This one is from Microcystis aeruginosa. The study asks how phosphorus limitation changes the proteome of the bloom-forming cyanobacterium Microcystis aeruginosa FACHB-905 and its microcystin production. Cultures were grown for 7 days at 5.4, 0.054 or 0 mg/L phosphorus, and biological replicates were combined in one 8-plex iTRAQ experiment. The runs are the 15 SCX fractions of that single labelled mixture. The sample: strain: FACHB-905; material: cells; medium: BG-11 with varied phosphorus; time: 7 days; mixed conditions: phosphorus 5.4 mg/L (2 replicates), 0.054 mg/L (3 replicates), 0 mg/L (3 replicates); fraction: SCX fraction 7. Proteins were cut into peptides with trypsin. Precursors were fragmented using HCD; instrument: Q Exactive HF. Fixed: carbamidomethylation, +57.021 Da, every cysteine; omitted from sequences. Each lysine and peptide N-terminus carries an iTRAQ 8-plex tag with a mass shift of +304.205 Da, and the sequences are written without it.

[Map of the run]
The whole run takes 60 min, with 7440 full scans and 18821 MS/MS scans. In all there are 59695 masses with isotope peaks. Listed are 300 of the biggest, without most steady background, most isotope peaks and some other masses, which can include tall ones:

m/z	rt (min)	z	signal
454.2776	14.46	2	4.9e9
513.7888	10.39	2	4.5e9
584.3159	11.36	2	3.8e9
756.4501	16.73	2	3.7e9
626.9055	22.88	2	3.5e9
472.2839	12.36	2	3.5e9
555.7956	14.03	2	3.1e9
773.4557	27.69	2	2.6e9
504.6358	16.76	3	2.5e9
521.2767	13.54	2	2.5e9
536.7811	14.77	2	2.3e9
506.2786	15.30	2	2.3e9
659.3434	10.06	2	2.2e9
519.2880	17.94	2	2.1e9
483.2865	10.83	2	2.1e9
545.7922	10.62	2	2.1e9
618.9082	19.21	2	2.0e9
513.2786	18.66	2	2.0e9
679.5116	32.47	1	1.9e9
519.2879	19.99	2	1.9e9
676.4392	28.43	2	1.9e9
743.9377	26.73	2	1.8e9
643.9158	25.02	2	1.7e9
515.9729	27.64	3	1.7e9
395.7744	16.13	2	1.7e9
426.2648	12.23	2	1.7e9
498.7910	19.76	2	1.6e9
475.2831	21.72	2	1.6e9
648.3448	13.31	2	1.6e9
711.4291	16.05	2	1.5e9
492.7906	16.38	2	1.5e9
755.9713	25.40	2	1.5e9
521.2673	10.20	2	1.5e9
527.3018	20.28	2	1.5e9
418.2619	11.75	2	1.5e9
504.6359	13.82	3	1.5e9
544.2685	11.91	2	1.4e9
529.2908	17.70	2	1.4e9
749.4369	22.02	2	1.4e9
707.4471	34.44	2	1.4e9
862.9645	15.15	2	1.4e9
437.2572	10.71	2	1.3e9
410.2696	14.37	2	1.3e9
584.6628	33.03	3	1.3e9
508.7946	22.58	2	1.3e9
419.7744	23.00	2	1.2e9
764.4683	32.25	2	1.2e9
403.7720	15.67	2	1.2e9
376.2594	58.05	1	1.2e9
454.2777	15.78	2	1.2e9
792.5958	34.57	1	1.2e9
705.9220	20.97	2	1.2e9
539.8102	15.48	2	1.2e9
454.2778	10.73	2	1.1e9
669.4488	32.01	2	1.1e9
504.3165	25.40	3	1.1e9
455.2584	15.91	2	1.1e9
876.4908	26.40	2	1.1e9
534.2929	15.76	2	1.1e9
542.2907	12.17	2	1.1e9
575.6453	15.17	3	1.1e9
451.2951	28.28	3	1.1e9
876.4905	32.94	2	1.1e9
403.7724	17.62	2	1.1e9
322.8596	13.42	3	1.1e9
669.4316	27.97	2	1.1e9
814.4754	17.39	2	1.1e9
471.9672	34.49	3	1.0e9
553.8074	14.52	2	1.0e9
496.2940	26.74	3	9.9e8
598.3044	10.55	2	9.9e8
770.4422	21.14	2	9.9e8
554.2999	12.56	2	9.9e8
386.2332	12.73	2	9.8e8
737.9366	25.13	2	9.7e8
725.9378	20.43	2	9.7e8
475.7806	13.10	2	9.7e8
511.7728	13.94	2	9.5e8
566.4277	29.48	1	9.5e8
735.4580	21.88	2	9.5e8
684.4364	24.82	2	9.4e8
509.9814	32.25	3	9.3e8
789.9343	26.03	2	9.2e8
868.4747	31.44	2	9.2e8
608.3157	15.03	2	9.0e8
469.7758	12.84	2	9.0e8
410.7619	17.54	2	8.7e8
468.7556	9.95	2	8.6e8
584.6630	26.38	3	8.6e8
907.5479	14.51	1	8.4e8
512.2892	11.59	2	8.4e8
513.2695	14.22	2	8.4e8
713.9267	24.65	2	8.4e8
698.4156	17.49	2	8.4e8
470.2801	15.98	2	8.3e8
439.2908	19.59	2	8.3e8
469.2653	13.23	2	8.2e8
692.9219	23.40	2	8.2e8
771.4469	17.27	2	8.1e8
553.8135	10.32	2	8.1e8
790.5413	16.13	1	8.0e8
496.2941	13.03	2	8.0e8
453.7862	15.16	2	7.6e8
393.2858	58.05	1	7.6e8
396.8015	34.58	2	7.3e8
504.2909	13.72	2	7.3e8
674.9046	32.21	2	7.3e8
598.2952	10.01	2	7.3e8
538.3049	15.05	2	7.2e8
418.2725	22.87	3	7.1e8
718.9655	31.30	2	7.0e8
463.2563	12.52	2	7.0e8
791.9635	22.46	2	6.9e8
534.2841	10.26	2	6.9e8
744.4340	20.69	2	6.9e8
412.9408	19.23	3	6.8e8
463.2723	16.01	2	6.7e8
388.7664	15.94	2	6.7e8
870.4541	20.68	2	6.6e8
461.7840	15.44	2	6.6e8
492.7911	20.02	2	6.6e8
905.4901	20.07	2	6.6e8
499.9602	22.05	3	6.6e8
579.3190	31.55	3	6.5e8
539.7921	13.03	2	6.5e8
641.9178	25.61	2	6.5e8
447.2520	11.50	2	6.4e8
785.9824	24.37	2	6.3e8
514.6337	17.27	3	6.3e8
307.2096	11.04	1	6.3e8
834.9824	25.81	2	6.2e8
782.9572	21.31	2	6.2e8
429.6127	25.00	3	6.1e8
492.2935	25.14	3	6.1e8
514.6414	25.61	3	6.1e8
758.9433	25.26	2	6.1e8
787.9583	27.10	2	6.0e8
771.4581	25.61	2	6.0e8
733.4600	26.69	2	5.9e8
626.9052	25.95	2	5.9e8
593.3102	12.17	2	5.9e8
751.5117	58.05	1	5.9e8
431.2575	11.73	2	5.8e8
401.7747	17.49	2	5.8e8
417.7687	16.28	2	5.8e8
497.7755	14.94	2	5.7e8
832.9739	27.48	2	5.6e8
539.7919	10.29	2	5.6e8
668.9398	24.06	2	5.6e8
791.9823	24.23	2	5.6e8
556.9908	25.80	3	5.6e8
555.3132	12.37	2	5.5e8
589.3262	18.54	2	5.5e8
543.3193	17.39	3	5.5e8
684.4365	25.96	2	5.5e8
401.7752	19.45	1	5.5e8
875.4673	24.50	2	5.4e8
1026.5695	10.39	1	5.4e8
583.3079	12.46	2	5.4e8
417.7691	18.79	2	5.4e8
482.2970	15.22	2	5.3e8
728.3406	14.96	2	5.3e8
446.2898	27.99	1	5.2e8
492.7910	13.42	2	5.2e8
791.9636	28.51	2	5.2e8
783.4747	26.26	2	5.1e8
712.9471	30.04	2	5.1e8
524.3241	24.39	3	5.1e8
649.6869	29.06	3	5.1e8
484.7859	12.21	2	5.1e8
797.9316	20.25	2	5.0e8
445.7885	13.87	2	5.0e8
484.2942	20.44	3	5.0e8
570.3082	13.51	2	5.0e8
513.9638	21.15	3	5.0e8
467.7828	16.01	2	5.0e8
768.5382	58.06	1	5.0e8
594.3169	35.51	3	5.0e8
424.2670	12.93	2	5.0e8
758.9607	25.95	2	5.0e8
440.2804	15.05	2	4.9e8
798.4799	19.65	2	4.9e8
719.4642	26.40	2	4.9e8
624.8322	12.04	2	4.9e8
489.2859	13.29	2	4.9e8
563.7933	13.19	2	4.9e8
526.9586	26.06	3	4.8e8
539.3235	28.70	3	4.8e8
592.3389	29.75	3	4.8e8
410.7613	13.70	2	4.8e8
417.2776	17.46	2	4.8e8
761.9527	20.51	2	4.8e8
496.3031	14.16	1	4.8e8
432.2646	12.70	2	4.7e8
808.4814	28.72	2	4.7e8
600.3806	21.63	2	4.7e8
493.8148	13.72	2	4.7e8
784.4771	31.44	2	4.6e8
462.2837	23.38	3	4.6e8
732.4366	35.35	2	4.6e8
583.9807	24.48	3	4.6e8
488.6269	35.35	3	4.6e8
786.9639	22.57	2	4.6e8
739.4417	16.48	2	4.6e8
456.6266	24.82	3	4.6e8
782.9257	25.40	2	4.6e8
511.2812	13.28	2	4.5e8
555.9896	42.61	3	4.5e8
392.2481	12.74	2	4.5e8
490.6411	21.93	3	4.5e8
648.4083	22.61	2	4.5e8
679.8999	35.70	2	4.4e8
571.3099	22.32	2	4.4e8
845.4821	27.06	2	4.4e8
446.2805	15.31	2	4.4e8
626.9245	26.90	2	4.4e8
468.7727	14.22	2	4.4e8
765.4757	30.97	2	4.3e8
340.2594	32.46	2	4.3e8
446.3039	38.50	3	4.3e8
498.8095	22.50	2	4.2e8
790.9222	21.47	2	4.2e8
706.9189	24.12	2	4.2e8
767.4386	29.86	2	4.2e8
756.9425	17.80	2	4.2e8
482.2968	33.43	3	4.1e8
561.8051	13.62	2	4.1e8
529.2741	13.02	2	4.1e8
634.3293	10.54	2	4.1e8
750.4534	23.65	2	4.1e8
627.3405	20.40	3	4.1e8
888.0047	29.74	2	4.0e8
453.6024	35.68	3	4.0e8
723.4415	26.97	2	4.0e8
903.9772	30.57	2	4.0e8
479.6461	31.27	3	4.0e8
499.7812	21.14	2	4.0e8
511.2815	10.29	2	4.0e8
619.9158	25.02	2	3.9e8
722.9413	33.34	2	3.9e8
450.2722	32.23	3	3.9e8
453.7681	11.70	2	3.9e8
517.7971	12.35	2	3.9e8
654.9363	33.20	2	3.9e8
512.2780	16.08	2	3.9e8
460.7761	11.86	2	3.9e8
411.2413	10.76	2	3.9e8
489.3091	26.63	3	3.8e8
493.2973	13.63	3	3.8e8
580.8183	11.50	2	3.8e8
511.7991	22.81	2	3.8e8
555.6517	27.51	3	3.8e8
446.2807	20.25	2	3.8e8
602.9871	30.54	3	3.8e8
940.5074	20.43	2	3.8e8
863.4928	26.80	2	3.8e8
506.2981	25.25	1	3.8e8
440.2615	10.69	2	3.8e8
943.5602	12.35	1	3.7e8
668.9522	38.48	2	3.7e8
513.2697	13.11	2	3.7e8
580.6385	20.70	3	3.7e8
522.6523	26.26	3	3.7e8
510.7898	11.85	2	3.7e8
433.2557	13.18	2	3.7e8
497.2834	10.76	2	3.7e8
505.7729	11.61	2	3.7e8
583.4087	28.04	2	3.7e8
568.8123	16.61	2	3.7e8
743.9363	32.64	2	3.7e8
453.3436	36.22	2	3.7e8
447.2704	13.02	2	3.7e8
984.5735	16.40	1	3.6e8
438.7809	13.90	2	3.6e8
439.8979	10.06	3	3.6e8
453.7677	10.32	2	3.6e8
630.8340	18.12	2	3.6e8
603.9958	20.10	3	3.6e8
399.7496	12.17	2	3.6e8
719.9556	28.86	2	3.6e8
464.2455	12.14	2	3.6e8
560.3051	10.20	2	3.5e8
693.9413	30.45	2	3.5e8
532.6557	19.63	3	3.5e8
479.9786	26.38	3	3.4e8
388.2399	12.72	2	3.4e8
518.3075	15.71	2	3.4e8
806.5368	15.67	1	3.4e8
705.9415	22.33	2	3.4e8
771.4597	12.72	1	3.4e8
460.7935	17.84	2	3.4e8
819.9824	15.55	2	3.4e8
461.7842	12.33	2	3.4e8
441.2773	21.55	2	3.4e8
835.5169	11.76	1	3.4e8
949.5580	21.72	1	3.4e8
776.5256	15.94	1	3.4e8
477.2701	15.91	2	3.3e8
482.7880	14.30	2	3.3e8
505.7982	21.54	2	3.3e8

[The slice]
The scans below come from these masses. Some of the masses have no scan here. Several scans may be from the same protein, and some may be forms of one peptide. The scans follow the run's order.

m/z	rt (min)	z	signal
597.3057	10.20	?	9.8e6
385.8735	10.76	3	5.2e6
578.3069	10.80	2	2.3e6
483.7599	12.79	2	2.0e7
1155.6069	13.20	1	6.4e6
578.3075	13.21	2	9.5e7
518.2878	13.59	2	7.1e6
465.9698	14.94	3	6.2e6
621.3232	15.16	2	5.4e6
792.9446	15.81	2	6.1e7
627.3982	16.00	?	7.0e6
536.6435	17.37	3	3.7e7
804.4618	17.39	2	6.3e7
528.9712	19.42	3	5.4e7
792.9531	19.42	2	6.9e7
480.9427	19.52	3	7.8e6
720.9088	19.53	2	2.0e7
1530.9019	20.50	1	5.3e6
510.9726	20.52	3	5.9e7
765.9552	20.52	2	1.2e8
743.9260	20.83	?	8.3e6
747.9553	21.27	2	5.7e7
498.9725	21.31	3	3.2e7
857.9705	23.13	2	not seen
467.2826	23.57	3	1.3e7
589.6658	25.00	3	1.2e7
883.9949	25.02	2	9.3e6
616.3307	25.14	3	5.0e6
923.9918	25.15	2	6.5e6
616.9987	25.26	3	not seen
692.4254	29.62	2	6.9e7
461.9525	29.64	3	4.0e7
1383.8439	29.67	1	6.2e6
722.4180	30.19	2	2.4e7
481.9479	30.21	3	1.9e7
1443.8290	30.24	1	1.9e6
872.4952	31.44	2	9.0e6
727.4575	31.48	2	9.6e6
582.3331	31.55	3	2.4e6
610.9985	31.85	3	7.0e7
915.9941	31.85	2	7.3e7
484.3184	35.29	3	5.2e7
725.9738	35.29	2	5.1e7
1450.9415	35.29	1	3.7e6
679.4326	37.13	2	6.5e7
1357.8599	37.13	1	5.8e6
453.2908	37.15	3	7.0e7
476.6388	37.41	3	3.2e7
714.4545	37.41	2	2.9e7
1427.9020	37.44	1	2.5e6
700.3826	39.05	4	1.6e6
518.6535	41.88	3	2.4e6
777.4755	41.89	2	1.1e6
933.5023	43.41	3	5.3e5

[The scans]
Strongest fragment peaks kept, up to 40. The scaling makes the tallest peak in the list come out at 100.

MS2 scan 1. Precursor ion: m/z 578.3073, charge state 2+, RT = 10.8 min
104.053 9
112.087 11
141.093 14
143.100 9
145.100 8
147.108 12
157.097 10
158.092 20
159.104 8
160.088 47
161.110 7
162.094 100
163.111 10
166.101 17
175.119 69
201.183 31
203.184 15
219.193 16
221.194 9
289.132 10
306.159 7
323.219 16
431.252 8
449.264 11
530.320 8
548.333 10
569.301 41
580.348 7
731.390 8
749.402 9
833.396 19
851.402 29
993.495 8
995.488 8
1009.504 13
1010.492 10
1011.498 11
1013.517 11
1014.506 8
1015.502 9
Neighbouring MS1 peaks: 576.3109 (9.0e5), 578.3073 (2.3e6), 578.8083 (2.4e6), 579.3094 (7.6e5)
Peak assignments: 175.119 (y1) | 569.301 (parent-H2O++) | 158.092 (y1-NH3) | 112.087 (imm. R-NH3) | 449.264 (b2) | 548.333 (b3) | 289.132 (y2-NH3) | 104.053 (imm. M) | 749.402 (b5) | 431.252 (b2-H2O) | 731.390 (b5-H2O) | 530.320 (b3-H2O) | 306.159 (y2)
Ranked matches:
1. SGVSNTMR (0.99)

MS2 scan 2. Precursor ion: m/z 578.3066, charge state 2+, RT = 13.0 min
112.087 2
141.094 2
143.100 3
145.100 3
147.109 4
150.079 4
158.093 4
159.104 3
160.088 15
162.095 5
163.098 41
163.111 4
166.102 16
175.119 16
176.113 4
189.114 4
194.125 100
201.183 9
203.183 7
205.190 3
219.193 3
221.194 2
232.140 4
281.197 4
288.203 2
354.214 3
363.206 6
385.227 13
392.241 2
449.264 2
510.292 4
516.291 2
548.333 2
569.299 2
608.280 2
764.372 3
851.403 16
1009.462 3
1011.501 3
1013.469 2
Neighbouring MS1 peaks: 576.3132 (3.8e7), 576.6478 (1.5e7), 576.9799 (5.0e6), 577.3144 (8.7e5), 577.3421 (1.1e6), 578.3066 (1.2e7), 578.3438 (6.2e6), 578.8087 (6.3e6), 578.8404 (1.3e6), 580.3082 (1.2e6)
Same precursor as scan 1, but 2 min later. Shared peaks include that scan's b2, b3 and y1.
Peak assignments: 175.119 (y1) | 158.093 (y1-NH3) | 764.372 (y7) | 112.087 (imm. R-NH3) | 548.333 (b3) | 608.280 (y5) | 449.264 (b2) | 569.299 (parent-H2O++) | 392.241 (b1)
Ranked matches:
1. SGVSNTMR (0.90)

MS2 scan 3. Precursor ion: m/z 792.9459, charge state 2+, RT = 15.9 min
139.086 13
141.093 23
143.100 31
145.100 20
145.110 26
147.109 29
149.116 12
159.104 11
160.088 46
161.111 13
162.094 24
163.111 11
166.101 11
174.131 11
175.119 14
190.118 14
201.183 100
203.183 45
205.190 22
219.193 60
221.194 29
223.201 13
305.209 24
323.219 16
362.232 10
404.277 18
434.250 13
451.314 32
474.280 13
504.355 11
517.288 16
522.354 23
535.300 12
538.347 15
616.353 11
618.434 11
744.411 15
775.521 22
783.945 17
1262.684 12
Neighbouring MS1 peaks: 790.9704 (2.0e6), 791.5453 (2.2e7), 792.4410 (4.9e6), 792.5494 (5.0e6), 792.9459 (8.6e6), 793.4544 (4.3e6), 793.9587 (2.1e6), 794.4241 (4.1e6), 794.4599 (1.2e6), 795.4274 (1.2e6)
Peak assignments: 451.314 (y1) | 783.945 (parent-H2O++) | 517.288 (b2-H2O) | 744.411 (b4-H2O) | 538.347 (y2) | 535.300 (b2) | 616.353 (b3-H2O)
Ranked matches:
1. TEVQLGDSK (0.80)
2. ETVQLGDSK (0.10)
Two adjacent residues could be the other way round.

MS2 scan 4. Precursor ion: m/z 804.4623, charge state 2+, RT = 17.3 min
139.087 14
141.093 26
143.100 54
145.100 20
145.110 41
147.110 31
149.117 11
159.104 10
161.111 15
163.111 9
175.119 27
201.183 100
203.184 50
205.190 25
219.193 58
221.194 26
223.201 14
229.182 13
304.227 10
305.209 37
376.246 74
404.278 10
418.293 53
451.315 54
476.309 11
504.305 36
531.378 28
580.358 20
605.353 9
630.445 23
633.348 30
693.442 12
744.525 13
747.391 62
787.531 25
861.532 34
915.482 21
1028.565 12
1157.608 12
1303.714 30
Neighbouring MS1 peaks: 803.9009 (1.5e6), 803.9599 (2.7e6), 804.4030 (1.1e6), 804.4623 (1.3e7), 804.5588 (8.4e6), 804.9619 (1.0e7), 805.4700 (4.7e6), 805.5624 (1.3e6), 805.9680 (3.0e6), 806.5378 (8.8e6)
Peak assignments: 376.246 (b1) | 747.391 (b4) | 451.315 (y1) | 305.209 (cleaved tag) | 504.305 (b2) | 861.532 (y5) | 633.348 (b3) | 915.482 (b6) | 580.358 (y2) | 693.442 (y3) | 1157.608 (b8) | 1028.565 (b7) | 476.309 (a2) | 605.353 (a3)
Ranked matches:
1. AQENPALEK (0.99)

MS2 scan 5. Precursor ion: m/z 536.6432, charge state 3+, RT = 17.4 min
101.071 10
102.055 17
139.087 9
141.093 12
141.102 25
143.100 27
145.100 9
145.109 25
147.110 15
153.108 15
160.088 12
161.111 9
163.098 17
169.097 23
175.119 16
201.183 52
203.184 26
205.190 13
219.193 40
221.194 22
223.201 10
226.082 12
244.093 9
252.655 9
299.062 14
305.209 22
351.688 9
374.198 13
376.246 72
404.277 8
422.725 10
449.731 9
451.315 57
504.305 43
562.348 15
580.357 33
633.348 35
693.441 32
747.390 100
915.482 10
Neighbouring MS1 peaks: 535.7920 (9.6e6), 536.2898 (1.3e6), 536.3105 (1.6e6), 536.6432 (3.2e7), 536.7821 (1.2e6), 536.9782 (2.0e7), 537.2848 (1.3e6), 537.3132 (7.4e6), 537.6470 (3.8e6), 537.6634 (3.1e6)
The same neutral mass as scan 4, in a different charge state and at about the same time. Shared peaks include scan 4's b1, b2, b3, b4, b6, y1, y2 and y3.
Peak assignments: 747.390 (b4) | 376.246 (b1) | 451.315 (y1) | 504.305 (b2) | 633.348 (b3) | 580.357 (y2) | 693.441 (y3) | 141.102 (PA-CO internal) | 169.097 (PA internal) | 305.209 (cleaved tag) | 102.055 (imm. E) | 562.348 (y2-H2O) | 226.082 (EN-H2O internal) | 915.482 (b6) | 101.071 (imm. Q) | 244.093 (EN internal)
Ranked matches:
1. AQENPALEK (0.99)

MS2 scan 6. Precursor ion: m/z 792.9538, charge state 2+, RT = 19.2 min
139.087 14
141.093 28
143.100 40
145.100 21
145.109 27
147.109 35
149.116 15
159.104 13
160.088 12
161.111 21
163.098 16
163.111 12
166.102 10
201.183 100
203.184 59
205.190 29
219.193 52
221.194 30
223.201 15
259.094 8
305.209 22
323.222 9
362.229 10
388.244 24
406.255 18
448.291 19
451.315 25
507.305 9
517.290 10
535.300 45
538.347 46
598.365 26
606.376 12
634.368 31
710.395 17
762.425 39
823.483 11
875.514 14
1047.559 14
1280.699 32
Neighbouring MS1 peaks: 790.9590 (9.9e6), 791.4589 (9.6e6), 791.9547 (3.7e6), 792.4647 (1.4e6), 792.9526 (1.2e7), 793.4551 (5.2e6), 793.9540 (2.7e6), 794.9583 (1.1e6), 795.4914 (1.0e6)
Peak assignments: 538.347 (y2) | 535.300 (b2) | 762.425 (b4) | 634.368 (b3) | 451.315 (y1) | 305.209 (cleaved tag) | 406.255 (b1) | 710.395 (y4) | 875.514 (b5) | 1047.559 (b7) | 606.376 (a3) | 823.483 (y5) | 517.290 (b2-H2O) | 507.305 (a2)
Ranked matches:
1. TEVQLGDSK (0.99)

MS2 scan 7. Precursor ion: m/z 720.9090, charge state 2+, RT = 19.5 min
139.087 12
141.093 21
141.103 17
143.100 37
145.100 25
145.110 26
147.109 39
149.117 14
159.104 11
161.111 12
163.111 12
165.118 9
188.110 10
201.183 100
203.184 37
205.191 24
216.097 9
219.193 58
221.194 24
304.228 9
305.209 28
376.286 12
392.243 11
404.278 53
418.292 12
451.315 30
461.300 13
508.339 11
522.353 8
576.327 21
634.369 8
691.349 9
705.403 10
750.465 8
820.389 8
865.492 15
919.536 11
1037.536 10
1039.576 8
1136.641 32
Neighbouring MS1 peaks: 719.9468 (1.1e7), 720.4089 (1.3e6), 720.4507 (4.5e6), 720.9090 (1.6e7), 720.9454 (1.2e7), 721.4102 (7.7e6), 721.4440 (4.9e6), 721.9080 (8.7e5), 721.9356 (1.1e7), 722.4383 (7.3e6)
Peak assignments: 404.278 (b1) | 451.315 (y1) | 305.209 (cleaved tag) | 576.327 (b3) | 865.492 (y5) | 461.300 (b2) | 376.286 (a1) | 508.339 (y2) | 1037.536 (y7) | 691.349 (b4) | 750.465 (y4) | 820.389 (b5)
Ranked matches:
1. VGN[Deamidated]DELGK (0.99)

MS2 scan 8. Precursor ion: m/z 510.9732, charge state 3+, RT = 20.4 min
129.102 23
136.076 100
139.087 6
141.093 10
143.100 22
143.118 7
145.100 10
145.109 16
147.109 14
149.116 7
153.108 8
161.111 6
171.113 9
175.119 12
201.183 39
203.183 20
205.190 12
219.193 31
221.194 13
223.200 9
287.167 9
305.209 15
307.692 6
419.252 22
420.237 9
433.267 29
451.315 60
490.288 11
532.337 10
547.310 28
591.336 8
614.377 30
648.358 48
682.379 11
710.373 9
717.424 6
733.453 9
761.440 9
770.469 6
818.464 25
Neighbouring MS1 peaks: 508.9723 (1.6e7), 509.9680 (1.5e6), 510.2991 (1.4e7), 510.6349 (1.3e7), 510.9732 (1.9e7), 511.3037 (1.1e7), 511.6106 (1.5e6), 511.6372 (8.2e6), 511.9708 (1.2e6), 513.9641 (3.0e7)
Peak assignments: 136.076 (imm. Y) | 451.315 (y1) | 547.310 (b4) | 419.252 (b2) | 305.209 (cleaved tag) | 682.379 (a5) | 490.288 (b3) | 710.373 (b5)
Ranked matches:
1. GGAGYPTGLK picked at isotope +2 (0.98)

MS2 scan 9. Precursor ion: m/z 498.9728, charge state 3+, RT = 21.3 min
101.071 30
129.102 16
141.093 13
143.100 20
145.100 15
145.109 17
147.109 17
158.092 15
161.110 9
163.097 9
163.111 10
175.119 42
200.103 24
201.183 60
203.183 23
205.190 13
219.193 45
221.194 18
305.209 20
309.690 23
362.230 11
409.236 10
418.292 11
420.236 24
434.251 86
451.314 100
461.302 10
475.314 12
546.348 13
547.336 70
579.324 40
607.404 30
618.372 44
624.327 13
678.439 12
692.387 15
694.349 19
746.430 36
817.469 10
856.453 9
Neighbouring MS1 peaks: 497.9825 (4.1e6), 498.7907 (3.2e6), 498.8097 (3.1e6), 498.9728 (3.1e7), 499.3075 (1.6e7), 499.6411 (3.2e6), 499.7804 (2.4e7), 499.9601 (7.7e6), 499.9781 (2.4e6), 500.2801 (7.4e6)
Peak assignments: 451.314 (y1) | 434.251 (b1) | 547.336 (b2) | 618.372 (b3) | 746.430 (b4) | 101.071 (imm. Q) | 607.404 (y3) | 200.103 (AAG internal) | 305.209 (cleaved tag) | 678.439 (y4) | 817.469 (b5)
Ranked matches:
1. EIAQAAGVK (0.99)

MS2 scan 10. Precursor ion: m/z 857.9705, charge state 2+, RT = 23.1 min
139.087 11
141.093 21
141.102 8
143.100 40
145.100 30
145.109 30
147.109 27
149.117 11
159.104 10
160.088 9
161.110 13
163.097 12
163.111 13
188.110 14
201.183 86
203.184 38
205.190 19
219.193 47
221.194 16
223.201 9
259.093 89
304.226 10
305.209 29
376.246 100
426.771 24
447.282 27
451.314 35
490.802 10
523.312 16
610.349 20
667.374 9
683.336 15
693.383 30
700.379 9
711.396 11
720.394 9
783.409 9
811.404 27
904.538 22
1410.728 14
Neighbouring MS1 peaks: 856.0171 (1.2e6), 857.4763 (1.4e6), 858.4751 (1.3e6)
Peak assignments: 376.246 (b1) | 451.314 (y1) | 305.209 (cleaved tag) | 811.404 (b4) | 904.538 (y5) | 523.312 (b2) | 683.336 (b3) | 783.409 (a4)
Ranked matches:
1. AFCQPENLK (0.65)

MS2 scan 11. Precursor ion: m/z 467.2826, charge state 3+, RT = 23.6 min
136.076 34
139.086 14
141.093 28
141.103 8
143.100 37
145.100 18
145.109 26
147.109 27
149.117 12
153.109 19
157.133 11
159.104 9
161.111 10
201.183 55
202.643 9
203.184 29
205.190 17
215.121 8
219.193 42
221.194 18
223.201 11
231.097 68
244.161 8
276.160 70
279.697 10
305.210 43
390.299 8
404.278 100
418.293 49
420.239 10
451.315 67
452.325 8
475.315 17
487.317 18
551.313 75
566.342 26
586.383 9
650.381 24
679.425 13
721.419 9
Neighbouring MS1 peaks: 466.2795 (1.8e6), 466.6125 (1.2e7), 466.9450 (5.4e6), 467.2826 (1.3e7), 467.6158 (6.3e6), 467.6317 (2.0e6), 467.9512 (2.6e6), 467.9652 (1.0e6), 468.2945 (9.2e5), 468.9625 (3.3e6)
Peak assignments: 404.278 (b1) | 551.313 (b2) | 451.315 (y1) | 305.210 (cleaved tag) | 566.342 (y2) | 650.381 (b3) | 487.317 (b2-CH4SO) | 679.425 (y3) | 586.383 (b3-CH4SO) | 721.419 (b4)
Ranked matches:
1. VM[Oxidation]VALDK (0.99)

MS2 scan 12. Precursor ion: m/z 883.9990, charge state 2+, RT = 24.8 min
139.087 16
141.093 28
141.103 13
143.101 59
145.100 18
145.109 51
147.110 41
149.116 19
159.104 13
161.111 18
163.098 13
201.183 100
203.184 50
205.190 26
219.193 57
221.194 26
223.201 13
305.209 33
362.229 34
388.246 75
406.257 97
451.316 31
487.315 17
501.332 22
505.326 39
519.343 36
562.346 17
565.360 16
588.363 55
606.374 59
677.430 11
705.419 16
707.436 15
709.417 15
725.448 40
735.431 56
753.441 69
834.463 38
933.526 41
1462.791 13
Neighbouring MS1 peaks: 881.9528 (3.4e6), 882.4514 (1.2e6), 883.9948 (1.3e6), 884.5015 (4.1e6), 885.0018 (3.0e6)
Peak assignments: 406.257 (b1) | 933.526 (y6) | 834.463 (b4) | 519.343 (b2) | 305.209 (cleaved tag) | 451.316 (y1) | 501.332 (b2-H2O) | 705.419 (b3) | 565.360 (y2) | 677.430 (a3)
Ranked matches:
1. TIWEPAAENK (0.99)

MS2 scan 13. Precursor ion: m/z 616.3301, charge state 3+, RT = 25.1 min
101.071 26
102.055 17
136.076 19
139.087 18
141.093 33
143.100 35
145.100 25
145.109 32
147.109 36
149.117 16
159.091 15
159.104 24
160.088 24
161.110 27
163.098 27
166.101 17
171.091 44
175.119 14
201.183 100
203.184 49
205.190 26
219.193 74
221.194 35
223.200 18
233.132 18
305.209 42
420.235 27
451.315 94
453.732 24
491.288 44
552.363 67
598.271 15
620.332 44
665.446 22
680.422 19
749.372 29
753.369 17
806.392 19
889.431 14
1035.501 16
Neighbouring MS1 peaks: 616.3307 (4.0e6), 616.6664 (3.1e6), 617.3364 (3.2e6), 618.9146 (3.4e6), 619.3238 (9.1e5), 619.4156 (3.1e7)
Peak assignments: 451.315 (y1) | 552.363 (y2) | 491.288 (b1) | 620.332 (b2) | 305.209 (cleaved tag) | 749.372 (b3) | 101.071 (imm. Q) | 665.446 (y3) | 806.392 (b4) | 102.055 (imm. E) | 1035.501 (b6) | 159.091 (imm. W) | 889.431 (b5-H2O)
Ranked matches:
1. WEEGTQM[Oxidation]LTK (0.99)

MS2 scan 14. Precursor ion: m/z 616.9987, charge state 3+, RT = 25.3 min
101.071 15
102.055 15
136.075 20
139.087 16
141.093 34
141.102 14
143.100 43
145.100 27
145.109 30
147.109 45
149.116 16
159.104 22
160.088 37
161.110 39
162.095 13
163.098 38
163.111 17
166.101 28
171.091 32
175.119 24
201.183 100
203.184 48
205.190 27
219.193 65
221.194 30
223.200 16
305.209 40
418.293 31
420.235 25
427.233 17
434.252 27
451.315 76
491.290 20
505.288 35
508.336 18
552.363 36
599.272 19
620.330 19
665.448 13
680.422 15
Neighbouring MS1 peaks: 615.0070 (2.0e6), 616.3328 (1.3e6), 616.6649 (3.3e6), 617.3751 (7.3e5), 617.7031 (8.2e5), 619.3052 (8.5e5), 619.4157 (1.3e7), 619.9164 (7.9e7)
Peak assignments: 451.315 (y1) | 305.209 (cleaved tag) | 552.363 (y2) | 491.290 (b1) | 620.330 (b2) | 101.071 (imm. Q) | 102.055 (imm. E) | 665.448 (y3)
Ranked matches:
1. WEEGTQM[Oxidation]LTK picked at isotope +2 (0.70)

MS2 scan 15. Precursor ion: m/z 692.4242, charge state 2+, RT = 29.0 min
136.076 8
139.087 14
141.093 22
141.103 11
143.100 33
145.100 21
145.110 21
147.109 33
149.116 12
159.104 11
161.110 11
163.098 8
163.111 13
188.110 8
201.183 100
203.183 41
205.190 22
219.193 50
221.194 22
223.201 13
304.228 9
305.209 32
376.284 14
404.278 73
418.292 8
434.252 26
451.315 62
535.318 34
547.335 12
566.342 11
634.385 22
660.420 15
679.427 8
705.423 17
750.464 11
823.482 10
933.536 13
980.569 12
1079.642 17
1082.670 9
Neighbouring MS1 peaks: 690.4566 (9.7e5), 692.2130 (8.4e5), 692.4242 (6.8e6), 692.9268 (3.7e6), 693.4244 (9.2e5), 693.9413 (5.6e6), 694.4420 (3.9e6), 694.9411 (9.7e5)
Compared with scan 11, the neutral mass is about 15.99 Da lighter. Recurring here: scan 11's b1, y1, y2 and y3. Shifted by that mass: scan 11's b2 to 535.318, b3 to 634.385, b4 to 705.423.
Peak assignments: 404.278 (b1) | 451.315 (y1) | 535.318 (b2) | 305.209 (cleaved tag) | 634.385 (b3) | 705.423 (b4) | 376.284 (a1) | 933.536 (b6) | 980.569 (y6) | 750.464 (y4) | 566.342 (y2) | 679.427 (y3)
Ranked matches:
1. VMVALDK (0.99)

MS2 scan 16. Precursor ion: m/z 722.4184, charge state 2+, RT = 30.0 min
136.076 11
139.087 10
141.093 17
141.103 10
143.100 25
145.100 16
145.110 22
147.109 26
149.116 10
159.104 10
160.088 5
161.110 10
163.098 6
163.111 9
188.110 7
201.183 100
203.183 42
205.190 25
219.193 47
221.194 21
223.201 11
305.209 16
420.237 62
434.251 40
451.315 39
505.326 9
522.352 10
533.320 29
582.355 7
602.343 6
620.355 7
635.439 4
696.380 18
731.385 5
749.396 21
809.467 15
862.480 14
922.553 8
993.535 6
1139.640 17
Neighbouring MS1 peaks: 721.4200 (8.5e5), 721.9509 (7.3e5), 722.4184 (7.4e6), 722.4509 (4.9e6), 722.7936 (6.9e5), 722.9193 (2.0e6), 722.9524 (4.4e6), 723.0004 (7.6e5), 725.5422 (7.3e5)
Peak assignments: 420.237 (b1) | 451.315 (y1) | 533.320 (b2) | 749.396 (b4) | 305.209 (cleaved tag) | 862.480 (b5) | 505.326 (a2) | 582.355 (y2) | 620.355 (b3) | 602.343 (b3-H2O) | 731.385 (b4-H2O)
Ranked matches:
1. DLSELMK (0.99)

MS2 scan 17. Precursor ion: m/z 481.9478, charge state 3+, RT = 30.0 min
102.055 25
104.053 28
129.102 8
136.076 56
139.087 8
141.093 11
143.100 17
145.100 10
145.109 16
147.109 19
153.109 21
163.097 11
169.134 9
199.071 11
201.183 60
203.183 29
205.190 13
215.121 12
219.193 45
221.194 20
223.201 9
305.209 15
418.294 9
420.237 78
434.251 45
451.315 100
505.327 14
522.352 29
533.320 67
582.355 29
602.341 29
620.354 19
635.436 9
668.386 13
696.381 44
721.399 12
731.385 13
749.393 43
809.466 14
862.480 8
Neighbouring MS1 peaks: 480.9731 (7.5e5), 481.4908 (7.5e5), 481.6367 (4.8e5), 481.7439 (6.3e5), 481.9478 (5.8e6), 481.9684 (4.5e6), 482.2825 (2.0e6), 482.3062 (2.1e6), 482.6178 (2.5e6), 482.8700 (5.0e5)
The same neutral mass as scan 16, in a different charge state and at about the same time. Recurring here: that scan's b1, b2, b3, b4, b5, y1 and y2.
Peak assignments: 451.315 (y1) | 420.237 (b1) | 533.320 (b2) | 749.393 (b4) | 602.341 (b3-H2O) | 582.355 (y2) | 104.053 (imm. M) | 102.055 (imm. E) | 620.354 (b3) | 305.209 (cleaved tag) | 505.327 (a2) | 731.385 (b4-H2O) | 721.399 (a4) | 862.480 (b5)
Ranked matches:
1. DLSELMK (0.99)

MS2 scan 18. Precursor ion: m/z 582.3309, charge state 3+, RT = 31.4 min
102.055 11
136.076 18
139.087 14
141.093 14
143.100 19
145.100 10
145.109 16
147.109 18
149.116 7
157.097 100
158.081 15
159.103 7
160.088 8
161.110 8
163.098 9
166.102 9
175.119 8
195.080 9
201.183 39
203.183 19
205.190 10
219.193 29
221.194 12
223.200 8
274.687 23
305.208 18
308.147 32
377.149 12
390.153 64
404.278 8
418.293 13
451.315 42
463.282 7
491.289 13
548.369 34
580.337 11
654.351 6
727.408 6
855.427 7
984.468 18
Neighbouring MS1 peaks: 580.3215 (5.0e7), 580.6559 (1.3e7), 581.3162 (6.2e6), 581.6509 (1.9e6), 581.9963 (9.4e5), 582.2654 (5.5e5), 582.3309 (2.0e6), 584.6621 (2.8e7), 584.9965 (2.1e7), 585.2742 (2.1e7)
Peak assignments: 451.315 (y1) | 548.369 (y2) | 274.687 (y2++) | 136.076 (imm. Y) | 305.208 (cleaved tag) | 984.468 (b5) | 491.289 (b1) | 102.055 (imm. E) | 855.427 (b4) | 654.351 (b2)
Ranked matches:
1. WYSNELVPK picked at isotope +1 (0.99)

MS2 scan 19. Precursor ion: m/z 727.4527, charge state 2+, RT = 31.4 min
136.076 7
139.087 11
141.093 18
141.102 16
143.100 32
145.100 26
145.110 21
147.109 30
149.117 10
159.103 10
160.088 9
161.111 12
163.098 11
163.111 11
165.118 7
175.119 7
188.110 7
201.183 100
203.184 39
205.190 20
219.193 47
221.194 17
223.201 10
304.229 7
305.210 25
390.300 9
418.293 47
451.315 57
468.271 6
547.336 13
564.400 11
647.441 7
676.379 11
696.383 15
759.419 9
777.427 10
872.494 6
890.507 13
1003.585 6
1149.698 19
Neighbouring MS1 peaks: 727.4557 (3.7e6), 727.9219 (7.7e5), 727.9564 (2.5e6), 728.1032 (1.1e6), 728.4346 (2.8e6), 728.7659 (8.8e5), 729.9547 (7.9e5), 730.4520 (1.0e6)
Peak assignments: 451.315 (y1) | 418.293 (b1) | 305.210 (cleaved tag) | 890.507 (b5) | 564.400 (y2) | 777.427 (b4) | 390.300 (a1) | 759.419 (b4-H2O) | 1003.585 (b6) | 872.494 (b5-H2O)
Ranked matches:
1. LTEELLK (0.90)
2. LETELLK (0.05)
Two adjacent residues could be the other way round.

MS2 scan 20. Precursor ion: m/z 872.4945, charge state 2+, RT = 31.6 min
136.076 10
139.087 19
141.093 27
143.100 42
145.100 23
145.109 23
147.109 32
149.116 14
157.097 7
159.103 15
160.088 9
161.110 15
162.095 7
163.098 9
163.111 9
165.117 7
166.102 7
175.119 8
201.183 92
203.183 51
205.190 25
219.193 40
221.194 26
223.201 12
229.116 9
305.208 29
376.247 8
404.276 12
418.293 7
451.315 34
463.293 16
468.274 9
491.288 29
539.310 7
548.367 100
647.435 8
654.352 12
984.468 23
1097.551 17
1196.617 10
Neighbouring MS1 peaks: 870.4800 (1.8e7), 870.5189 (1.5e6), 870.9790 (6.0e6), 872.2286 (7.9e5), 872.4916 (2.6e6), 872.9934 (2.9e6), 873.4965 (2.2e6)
Peak assignments: 548.367 (y2) | 451.315 (y1) | 491.288 (b1) | 305.208 (cleaved tag) | 984.468 (b5) | 1097.551 (b6) | 463.293 (a1) | 654.352 (b2) | 1196.617 (b7) | 136.076 (imm. Y) | 647.435 (y3)
Ranked matches:
1. WYSNELVPK (0.99)

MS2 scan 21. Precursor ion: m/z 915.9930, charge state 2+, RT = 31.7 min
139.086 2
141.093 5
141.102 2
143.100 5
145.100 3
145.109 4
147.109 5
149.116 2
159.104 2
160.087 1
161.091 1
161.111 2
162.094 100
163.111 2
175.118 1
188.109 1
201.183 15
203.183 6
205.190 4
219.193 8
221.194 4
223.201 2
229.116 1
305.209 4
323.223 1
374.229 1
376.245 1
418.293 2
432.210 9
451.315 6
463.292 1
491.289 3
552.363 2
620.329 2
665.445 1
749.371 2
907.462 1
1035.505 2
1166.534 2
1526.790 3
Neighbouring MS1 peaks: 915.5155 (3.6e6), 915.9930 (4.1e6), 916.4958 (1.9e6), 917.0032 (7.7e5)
Compared with scan 13, this peptide measures about 16.00 Da lighter. Recurring here: scan 13's b1, b2, b3, b6, y1, y2 and y3.
Peak assignments: 451.315 (y1) | 305.209 (cleaved tag) | 491.289 (b1) | 1035.505 (b6) | 552.363 (y2) | 620.329 (b2) | 1166.534 (b7) | 749.371 (b3) | 463.292 (a1) | 665.445 (y3)
Ranked matches:
1. WEEGTQMLTK (0.90)

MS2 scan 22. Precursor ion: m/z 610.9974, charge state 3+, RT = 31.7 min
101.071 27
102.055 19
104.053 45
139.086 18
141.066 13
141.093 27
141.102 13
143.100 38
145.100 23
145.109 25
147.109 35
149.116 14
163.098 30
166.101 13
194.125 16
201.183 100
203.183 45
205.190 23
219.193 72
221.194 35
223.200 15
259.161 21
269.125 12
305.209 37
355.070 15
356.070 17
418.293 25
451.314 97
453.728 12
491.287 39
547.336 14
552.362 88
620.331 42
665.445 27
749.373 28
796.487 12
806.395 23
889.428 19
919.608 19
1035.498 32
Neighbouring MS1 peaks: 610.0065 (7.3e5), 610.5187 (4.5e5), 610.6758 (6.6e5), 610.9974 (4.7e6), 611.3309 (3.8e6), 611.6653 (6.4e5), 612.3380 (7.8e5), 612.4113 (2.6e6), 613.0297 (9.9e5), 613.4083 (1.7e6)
Same neutral mass as scan 21, in a different charge state and at about the same time. Shared peaks include scan 21's b1, b2, b3, b6, y1, y2 and y3.
Peak assignments: 451.314 (y1) | 552.362 (y2) | 104.053 (imm. M) | 620.331 (b2) | 491.287 (b1) | 305.209 (cleaved tag) | 1035.498 (b6) | 749.373 (b3) | 665.445 (y3) | 101.071 (imm. Q) | 806.395 (b4) | 102.055 (imm. E) | 889.428 (b5-H2O) | 796.487 (y4)
Ranked matches:
1. WEEGTQMLTK (0.99)

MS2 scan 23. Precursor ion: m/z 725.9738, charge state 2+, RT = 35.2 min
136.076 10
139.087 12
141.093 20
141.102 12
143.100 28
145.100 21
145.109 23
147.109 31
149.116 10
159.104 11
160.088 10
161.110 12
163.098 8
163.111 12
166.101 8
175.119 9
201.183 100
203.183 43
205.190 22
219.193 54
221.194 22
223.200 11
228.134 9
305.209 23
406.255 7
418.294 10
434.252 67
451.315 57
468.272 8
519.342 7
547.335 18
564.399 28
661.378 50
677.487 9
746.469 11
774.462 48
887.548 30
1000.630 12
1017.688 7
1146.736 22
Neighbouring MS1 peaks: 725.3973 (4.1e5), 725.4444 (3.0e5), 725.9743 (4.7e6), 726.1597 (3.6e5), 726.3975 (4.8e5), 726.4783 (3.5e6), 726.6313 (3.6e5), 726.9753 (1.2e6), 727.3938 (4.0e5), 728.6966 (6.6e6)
Peak assignments: 434.252 (b1) | 451.315 (y1) | 661.378 (b3) | 774.462 (b4) | 887.548 (b5) | 564.399 (y2) | 305.209 (cleaved tag) | 547.335 (b2) | 1000.630 (b6) | 746.469 (a4) | 677.487 (y3) | 406.255 (a1) | 1017.688 (y6) | 519.342 (a2)
Ranked matches:
1. ELNLILK (0.90)
2. ELNLIIK (0.05)
These differ only by I and L, which have the same mass.

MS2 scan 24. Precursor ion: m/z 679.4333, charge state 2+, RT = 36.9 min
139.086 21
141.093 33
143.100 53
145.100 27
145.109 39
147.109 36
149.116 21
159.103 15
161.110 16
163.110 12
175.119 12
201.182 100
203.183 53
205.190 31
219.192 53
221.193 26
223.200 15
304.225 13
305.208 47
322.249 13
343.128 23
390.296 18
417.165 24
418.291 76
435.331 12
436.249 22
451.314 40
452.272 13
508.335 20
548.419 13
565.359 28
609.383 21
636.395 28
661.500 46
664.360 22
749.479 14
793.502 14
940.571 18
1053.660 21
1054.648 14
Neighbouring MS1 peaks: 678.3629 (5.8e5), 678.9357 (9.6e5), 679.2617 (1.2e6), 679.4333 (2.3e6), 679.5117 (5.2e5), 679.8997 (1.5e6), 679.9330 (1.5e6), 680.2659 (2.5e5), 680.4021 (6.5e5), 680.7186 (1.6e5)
Peak assignments: 418.291 (b1) | 305.208 (cleaved tag) | 451.314 (y1) | 565.359 (b2) | 636.395 (b3) | 609.383 (y3) | 508.335 (y2) | 940.571 (y6) | 390.296 (a1) | 793.502 (y5) | 749.479 (b4)
Ranked matches:
1. IFALTGK (0.99)

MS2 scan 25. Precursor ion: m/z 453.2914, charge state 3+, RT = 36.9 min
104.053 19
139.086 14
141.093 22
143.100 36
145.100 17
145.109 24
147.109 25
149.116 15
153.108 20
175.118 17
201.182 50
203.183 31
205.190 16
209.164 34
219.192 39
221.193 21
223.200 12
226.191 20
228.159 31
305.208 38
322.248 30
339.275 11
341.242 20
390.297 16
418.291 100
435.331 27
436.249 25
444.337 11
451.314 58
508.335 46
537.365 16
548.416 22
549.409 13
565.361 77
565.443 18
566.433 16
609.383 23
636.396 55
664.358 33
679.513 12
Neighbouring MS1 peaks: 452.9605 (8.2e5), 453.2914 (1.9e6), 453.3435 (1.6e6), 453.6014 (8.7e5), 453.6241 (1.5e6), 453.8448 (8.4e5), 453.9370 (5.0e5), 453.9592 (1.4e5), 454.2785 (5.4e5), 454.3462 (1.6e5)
The same neutral mass as scan 24, in a different charge state and at about the same time. Recurring here: that scan's b1, b2, b3, y1, y2 and y3.
Peak assignments: 418.291 (b1) | 565.361 (b2) | 451.314 (y1) | 636.396 (b3) | 508.335 (y2) | 305.208 (cleaved tag) | 609.383 (y3) | 390.297 (a1) | 537.365 (a2)
Ranked matches:
1. IFALTGK (0.99)

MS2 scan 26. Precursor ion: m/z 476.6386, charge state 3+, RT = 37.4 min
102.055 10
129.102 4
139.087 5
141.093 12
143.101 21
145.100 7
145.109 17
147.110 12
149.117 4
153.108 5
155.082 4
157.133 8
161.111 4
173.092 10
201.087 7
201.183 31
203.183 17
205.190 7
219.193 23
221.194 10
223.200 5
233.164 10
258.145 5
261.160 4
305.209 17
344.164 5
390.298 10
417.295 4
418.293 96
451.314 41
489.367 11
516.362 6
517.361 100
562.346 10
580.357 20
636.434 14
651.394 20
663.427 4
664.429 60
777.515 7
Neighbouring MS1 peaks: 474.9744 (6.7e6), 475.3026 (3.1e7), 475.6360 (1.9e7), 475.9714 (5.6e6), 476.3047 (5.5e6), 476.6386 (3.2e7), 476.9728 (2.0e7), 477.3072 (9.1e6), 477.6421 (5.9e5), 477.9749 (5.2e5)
Peak assignments: 517.361 (b2) | 418.293 (b1) | 664.429 (b3) | 451.314 (y1) | 651.394 (y3) | 580.357 (y2) | 305.209 (cleaved tag) | 636.434 (a3) | 489.367 (a2) | 390.298 (a1) | 233.164 (FL-CO internal) | 173.092 (AQ[Deamidated]-CO internal) | 562.346 (y2-H2O) | 201.087 (AQ[Deamidated] internal) | 777.515 (b4) | 261.160 (FL internal)
Ranked matches:
1. LVFLAQ[Deamidated]K (0.99)

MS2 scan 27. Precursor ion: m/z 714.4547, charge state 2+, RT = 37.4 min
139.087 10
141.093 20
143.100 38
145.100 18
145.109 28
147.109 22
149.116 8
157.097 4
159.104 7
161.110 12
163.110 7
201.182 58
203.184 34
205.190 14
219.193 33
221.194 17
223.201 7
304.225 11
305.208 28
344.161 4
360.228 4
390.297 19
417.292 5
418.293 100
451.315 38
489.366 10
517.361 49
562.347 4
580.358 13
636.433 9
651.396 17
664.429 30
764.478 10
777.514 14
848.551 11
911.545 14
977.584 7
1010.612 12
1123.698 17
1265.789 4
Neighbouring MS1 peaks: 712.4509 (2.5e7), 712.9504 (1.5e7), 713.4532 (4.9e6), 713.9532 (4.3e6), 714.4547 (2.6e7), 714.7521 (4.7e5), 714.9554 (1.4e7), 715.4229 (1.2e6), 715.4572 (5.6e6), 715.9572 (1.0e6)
Same neutral mass as scan 26, in a different charge state and at about the same time. Shared peaks include that scan's b1, b2, b3, b4, y1, y2 and y3.
Peak assignments: 418.293 (b1) | 517.361 (b2) | 451.315 (y1) | 664.429 (b3) | 305.208 (cleaved tag) | 390.297 (a1) | 651.396 (y3) | 777.514 (b4) | 911.545 (y5) | 580.358 (y2) | 1010.612 (y6) | 848.551 (b5) | 489.366 (a2) | 764.478 (y4) | 636.433 (a3) | 977.584 (b6) | 562.347 (y2-H2O) | 360.228 (VFL internal)
Ranked matches:
1. LVFLAQ[Deamidated]K (0.99)

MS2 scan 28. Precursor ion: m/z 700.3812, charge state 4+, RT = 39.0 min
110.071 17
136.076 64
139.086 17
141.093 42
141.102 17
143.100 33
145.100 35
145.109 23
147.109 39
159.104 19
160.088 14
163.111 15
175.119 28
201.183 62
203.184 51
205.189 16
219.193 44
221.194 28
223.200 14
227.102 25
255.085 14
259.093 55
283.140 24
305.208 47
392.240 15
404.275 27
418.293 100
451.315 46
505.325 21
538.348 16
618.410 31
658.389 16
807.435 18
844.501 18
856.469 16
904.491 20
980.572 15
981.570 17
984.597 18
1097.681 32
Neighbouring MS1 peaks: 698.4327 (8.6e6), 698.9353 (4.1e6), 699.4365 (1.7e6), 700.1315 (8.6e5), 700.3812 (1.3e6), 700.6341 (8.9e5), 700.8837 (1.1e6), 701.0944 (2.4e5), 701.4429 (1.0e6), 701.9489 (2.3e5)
Peak assignments: 136.076 (imm. Y) | 305.208 (cleaved tag) | 618.410 (b3) | 175.119 (y1) | 505.325 (b2) | 844.501 (b5) | 110.071 (imm. H) | 658.389 (y6) | 392.240 (b1)
Ranked matches:
1. SILPEYPADIVDGSEHIVALAER (0.45)

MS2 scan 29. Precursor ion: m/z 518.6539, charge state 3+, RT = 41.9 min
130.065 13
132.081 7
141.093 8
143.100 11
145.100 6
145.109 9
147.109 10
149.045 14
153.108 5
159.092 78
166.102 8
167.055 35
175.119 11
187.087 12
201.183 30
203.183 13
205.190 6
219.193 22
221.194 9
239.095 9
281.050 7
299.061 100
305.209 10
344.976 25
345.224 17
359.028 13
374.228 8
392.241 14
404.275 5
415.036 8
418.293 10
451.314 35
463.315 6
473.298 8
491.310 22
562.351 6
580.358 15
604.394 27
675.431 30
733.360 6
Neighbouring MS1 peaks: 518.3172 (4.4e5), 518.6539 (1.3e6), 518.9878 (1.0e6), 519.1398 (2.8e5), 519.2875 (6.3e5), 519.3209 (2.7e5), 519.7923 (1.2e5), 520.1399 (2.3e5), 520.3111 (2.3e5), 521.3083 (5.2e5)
Peak assignments: 159.092 (imm. W) | 451.314 (y1) | 675.431 (b4) | 604.394 (b3) | 491.310 (b2) | 580.358 (y2) | 392.241 (b1) | 305.209 (cleaved tag) | 473.298 (b2-H2O) | 562.351 (y2-H2O) | 463.315 (a2)
Ranked matches:
1. SVLAWLEK (0.99)

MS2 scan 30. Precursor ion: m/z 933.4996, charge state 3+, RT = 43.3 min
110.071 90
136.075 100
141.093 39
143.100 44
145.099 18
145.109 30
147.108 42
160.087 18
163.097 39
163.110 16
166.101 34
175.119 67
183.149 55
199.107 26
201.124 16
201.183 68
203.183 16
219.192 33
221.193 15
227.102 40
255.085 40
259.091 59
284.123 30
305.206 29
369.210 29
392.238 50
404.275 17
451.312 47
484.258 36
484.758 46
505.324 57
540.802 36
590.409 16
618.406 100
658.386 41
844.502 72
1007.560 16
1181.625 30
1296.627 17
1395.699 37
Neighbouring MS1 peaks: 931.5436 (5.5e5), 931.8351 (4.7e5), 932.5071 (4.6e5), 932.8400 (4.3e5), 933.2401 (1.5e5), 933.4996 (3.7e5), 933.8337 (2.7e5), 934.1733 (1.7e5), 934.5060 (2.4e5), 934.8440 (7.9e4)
Peak assignments: 618.406 (b3) | 136.075 (imm. Y) | 110.071 (imm. H) | 844.502 (b5) | 175.119 (y1) | 505.324 (b2) | 392.238 (b1) | 658.386 (y6) | 227.102 (PE internal) | 1395.699 (y13) | 1181.625 (y11) | 284.123 (PAD internal) | 199.107 (PE-CO internal) | 1296.627 (y12) | 590.409 (a3) | 1007.560 (b6)
Ranked matches:
1. SILPEYPADIVDGSEHIVALAER (0.90)

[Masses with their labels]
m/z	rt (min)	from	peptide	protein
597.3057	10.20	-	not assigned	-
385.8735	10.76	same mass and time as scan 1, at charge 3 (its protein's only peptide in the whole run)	SGVSNTMR	DUF4090 domain-containing protein (B0JTK8) (rests on one peptide)
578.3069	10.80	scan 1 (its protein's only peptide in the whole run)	SGVSNTMR	DUF4090 domain-containing protein (B0JTK8) (rests on one peptide)
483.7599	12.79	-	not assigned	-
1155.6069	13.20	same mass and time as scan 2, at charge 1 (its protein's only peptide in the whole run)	SGVSNTMR	DUF4090 domain-containing protein (B0JTK8) (rests on one peptide)
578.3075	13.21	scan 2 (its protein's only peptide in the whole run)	SGVSNTMR	DUF4090 domain-containing protein (B0JTK8) (rests on one peptide)
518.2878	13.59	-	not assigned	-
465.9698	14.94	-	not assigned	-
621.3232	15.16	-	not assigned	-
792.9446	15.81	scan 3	TEVQLGDSK (uncertain)	hoxF, if the peptide is right
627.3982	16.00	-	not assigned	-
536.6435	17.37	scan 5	AQENPALEK	sphX
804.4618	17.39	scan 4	AQENPALEK	sphX
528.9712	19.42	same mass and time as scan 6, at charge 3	TEVQLGDSK	hoxF
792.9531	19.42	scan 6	TEVQLGDSK	hoxF
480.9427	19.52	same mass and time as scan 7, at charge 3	VGN[Deamidated]DELGK	Putative sugar kinase (B0JJD1)
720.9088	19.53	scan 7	VGN[Deamidated]DELGK	Putative sugar kinase (B0JJD1)
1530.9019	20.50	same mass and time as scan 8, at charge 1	GGAGYPTGLK picked at isotope +2	hoxF
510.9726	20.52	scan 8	GGAGYPTGLK picked at isotope +2	hoxF
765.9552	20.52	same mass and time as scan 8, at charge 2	GGAGYPTGLK picked at isotope +2	hoxF
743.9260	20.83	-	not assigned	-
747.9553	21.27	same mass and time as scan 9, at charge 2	EIAQAAGVK	Putative sugar kinase (B0JJD1)
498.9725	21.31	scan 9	EIAQAAGVK	Putative sugar kinase (B0JJD1)
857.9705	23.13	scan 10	AFCQPENLK (uncertain)	phaE, if the peptide is right
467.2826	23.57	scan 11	VM[Oxidation]VALDK	Universal stress protein (B0JVR7)
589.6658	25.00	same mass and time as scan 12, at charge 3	TIWEPAAENK	sphX
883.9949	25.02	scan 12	TIWEPAAENK	sphX
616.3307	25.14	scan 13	WEEGTQM[Oxidation]LTK	Universal stress protein (B0JVR7)
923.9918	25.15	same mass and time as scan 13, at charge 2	WEEGTQM[Oxidation]LTK	Universal stress protein (B0JVR7)
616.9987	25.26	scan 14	WEEGTQM[Oxidation]LTK picked at isotope +2 (uncertain)	Universal stress protein (B0JVR7), if the peptide is right
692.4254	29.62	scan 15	VMVALDK	Universal stress protein (B0JVR7)
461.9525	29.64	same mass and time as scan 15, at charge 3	VMVALDK	Universal stress protein (B0JVR7)
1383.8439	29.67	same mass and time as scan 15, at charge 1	VMVALDK	Universal stress protein (B0JVR7)
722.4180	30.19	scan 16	DLSELMK	infB
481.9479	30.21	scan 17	DLSELMK	infB
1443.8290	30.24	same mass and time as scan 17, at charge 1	DLSELMK	infB
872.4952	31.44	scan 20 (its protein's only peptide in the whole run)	WYSNELVPK	Uncharacterized protein (B0JLI4) (rests on one peptide)
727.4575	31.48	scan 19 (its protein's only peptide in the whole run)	LTEELLK	Restriction modification system DNA specificity domain (B0JHV8) (rests on one peptide)
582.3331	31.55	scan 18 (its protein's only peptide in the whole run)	WYSNELVPK picked at isotope +1	Uncharacterized protein (B0JLI4) (rests on one peptide)
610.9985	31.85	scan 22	WEEGTQMLTK	Universal stress protein (B0JVR7)
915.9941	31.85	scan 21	WEEGTQMLTK	Universal stress protein (B0JVR7)
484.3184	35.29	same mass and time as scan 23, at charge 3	ELNLILK	infB
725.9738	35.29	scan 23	ELNLILK	infB
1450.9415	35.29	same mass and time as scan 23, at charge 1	ELNLILK	infB
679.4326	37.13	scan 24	IFALTGK	hoxF
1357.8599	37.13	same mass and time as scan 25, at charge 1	IFALTGK	hoxF
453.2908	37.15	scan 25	IFALTGK	hoxF
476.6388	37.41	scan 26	LVFLAQ[Deamidated]K	phaE
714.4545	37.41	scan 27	LVFLAQ[Deamidated]K	phaE
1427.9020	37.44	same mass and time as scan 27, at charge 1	LVFLAQ[Deamidated]K	phaE
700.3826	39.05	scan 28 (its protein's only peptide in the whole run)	SILPEYPADIVDGSEHIVALAER (only a guess)	DNA-binding ferritin-like protein (B0JLA7), if the peptide is right (rests on one peptide)
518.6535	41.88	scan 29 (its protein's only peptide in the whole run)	SVLAWLEK	cbiJ (rests on one peptide)
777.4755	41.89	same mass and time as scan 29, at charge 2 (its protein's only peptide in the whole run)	SVLAWLEK	cbiJ (rests on one peptide)
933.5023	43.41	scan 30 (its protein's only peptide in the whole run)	SILPEYPADIVDGSEHIVALAER	DNA-binding ferritin-like protein (B0JLA7) (rests on one peptide)

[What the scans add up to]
- Scans 4, 5 and 12: 2 peptides of Phosphate-binding protein (sphX, B0JWI1). These scans cover residues 146-155 and 271-279 of its 344 residues.
- Scans 6, 8, 24 and 25: 3 peptides of Bidirectional hydrogenase diaphorase subunit (hoxF, B0JFG9). These scans cover residues 101-109, 169-178 and 354-360 of its 535 residues. Scan 3 may belong here too.
- Scans 7 and 9: 2 peptides of Putative sugar kinase (MAE_27510, B0JJD1). These scans cover residues 83-90 and 177-185 of its 332 residues.
- Scans 11, 13, 15, 21 and 22: 2 peptides of Universal stress protein (MAE_48380, B0JVR7). These scans cover residues 52-61 and 143-149 of its 284 residues. Scan 14 may belong here too.
- Scans 16, 17 and 23: 2 peptides of Translation initiation factor IF-2 (infB, B0JU67). These scans cover residues 431-437 and 808-814 of its 1010 residues.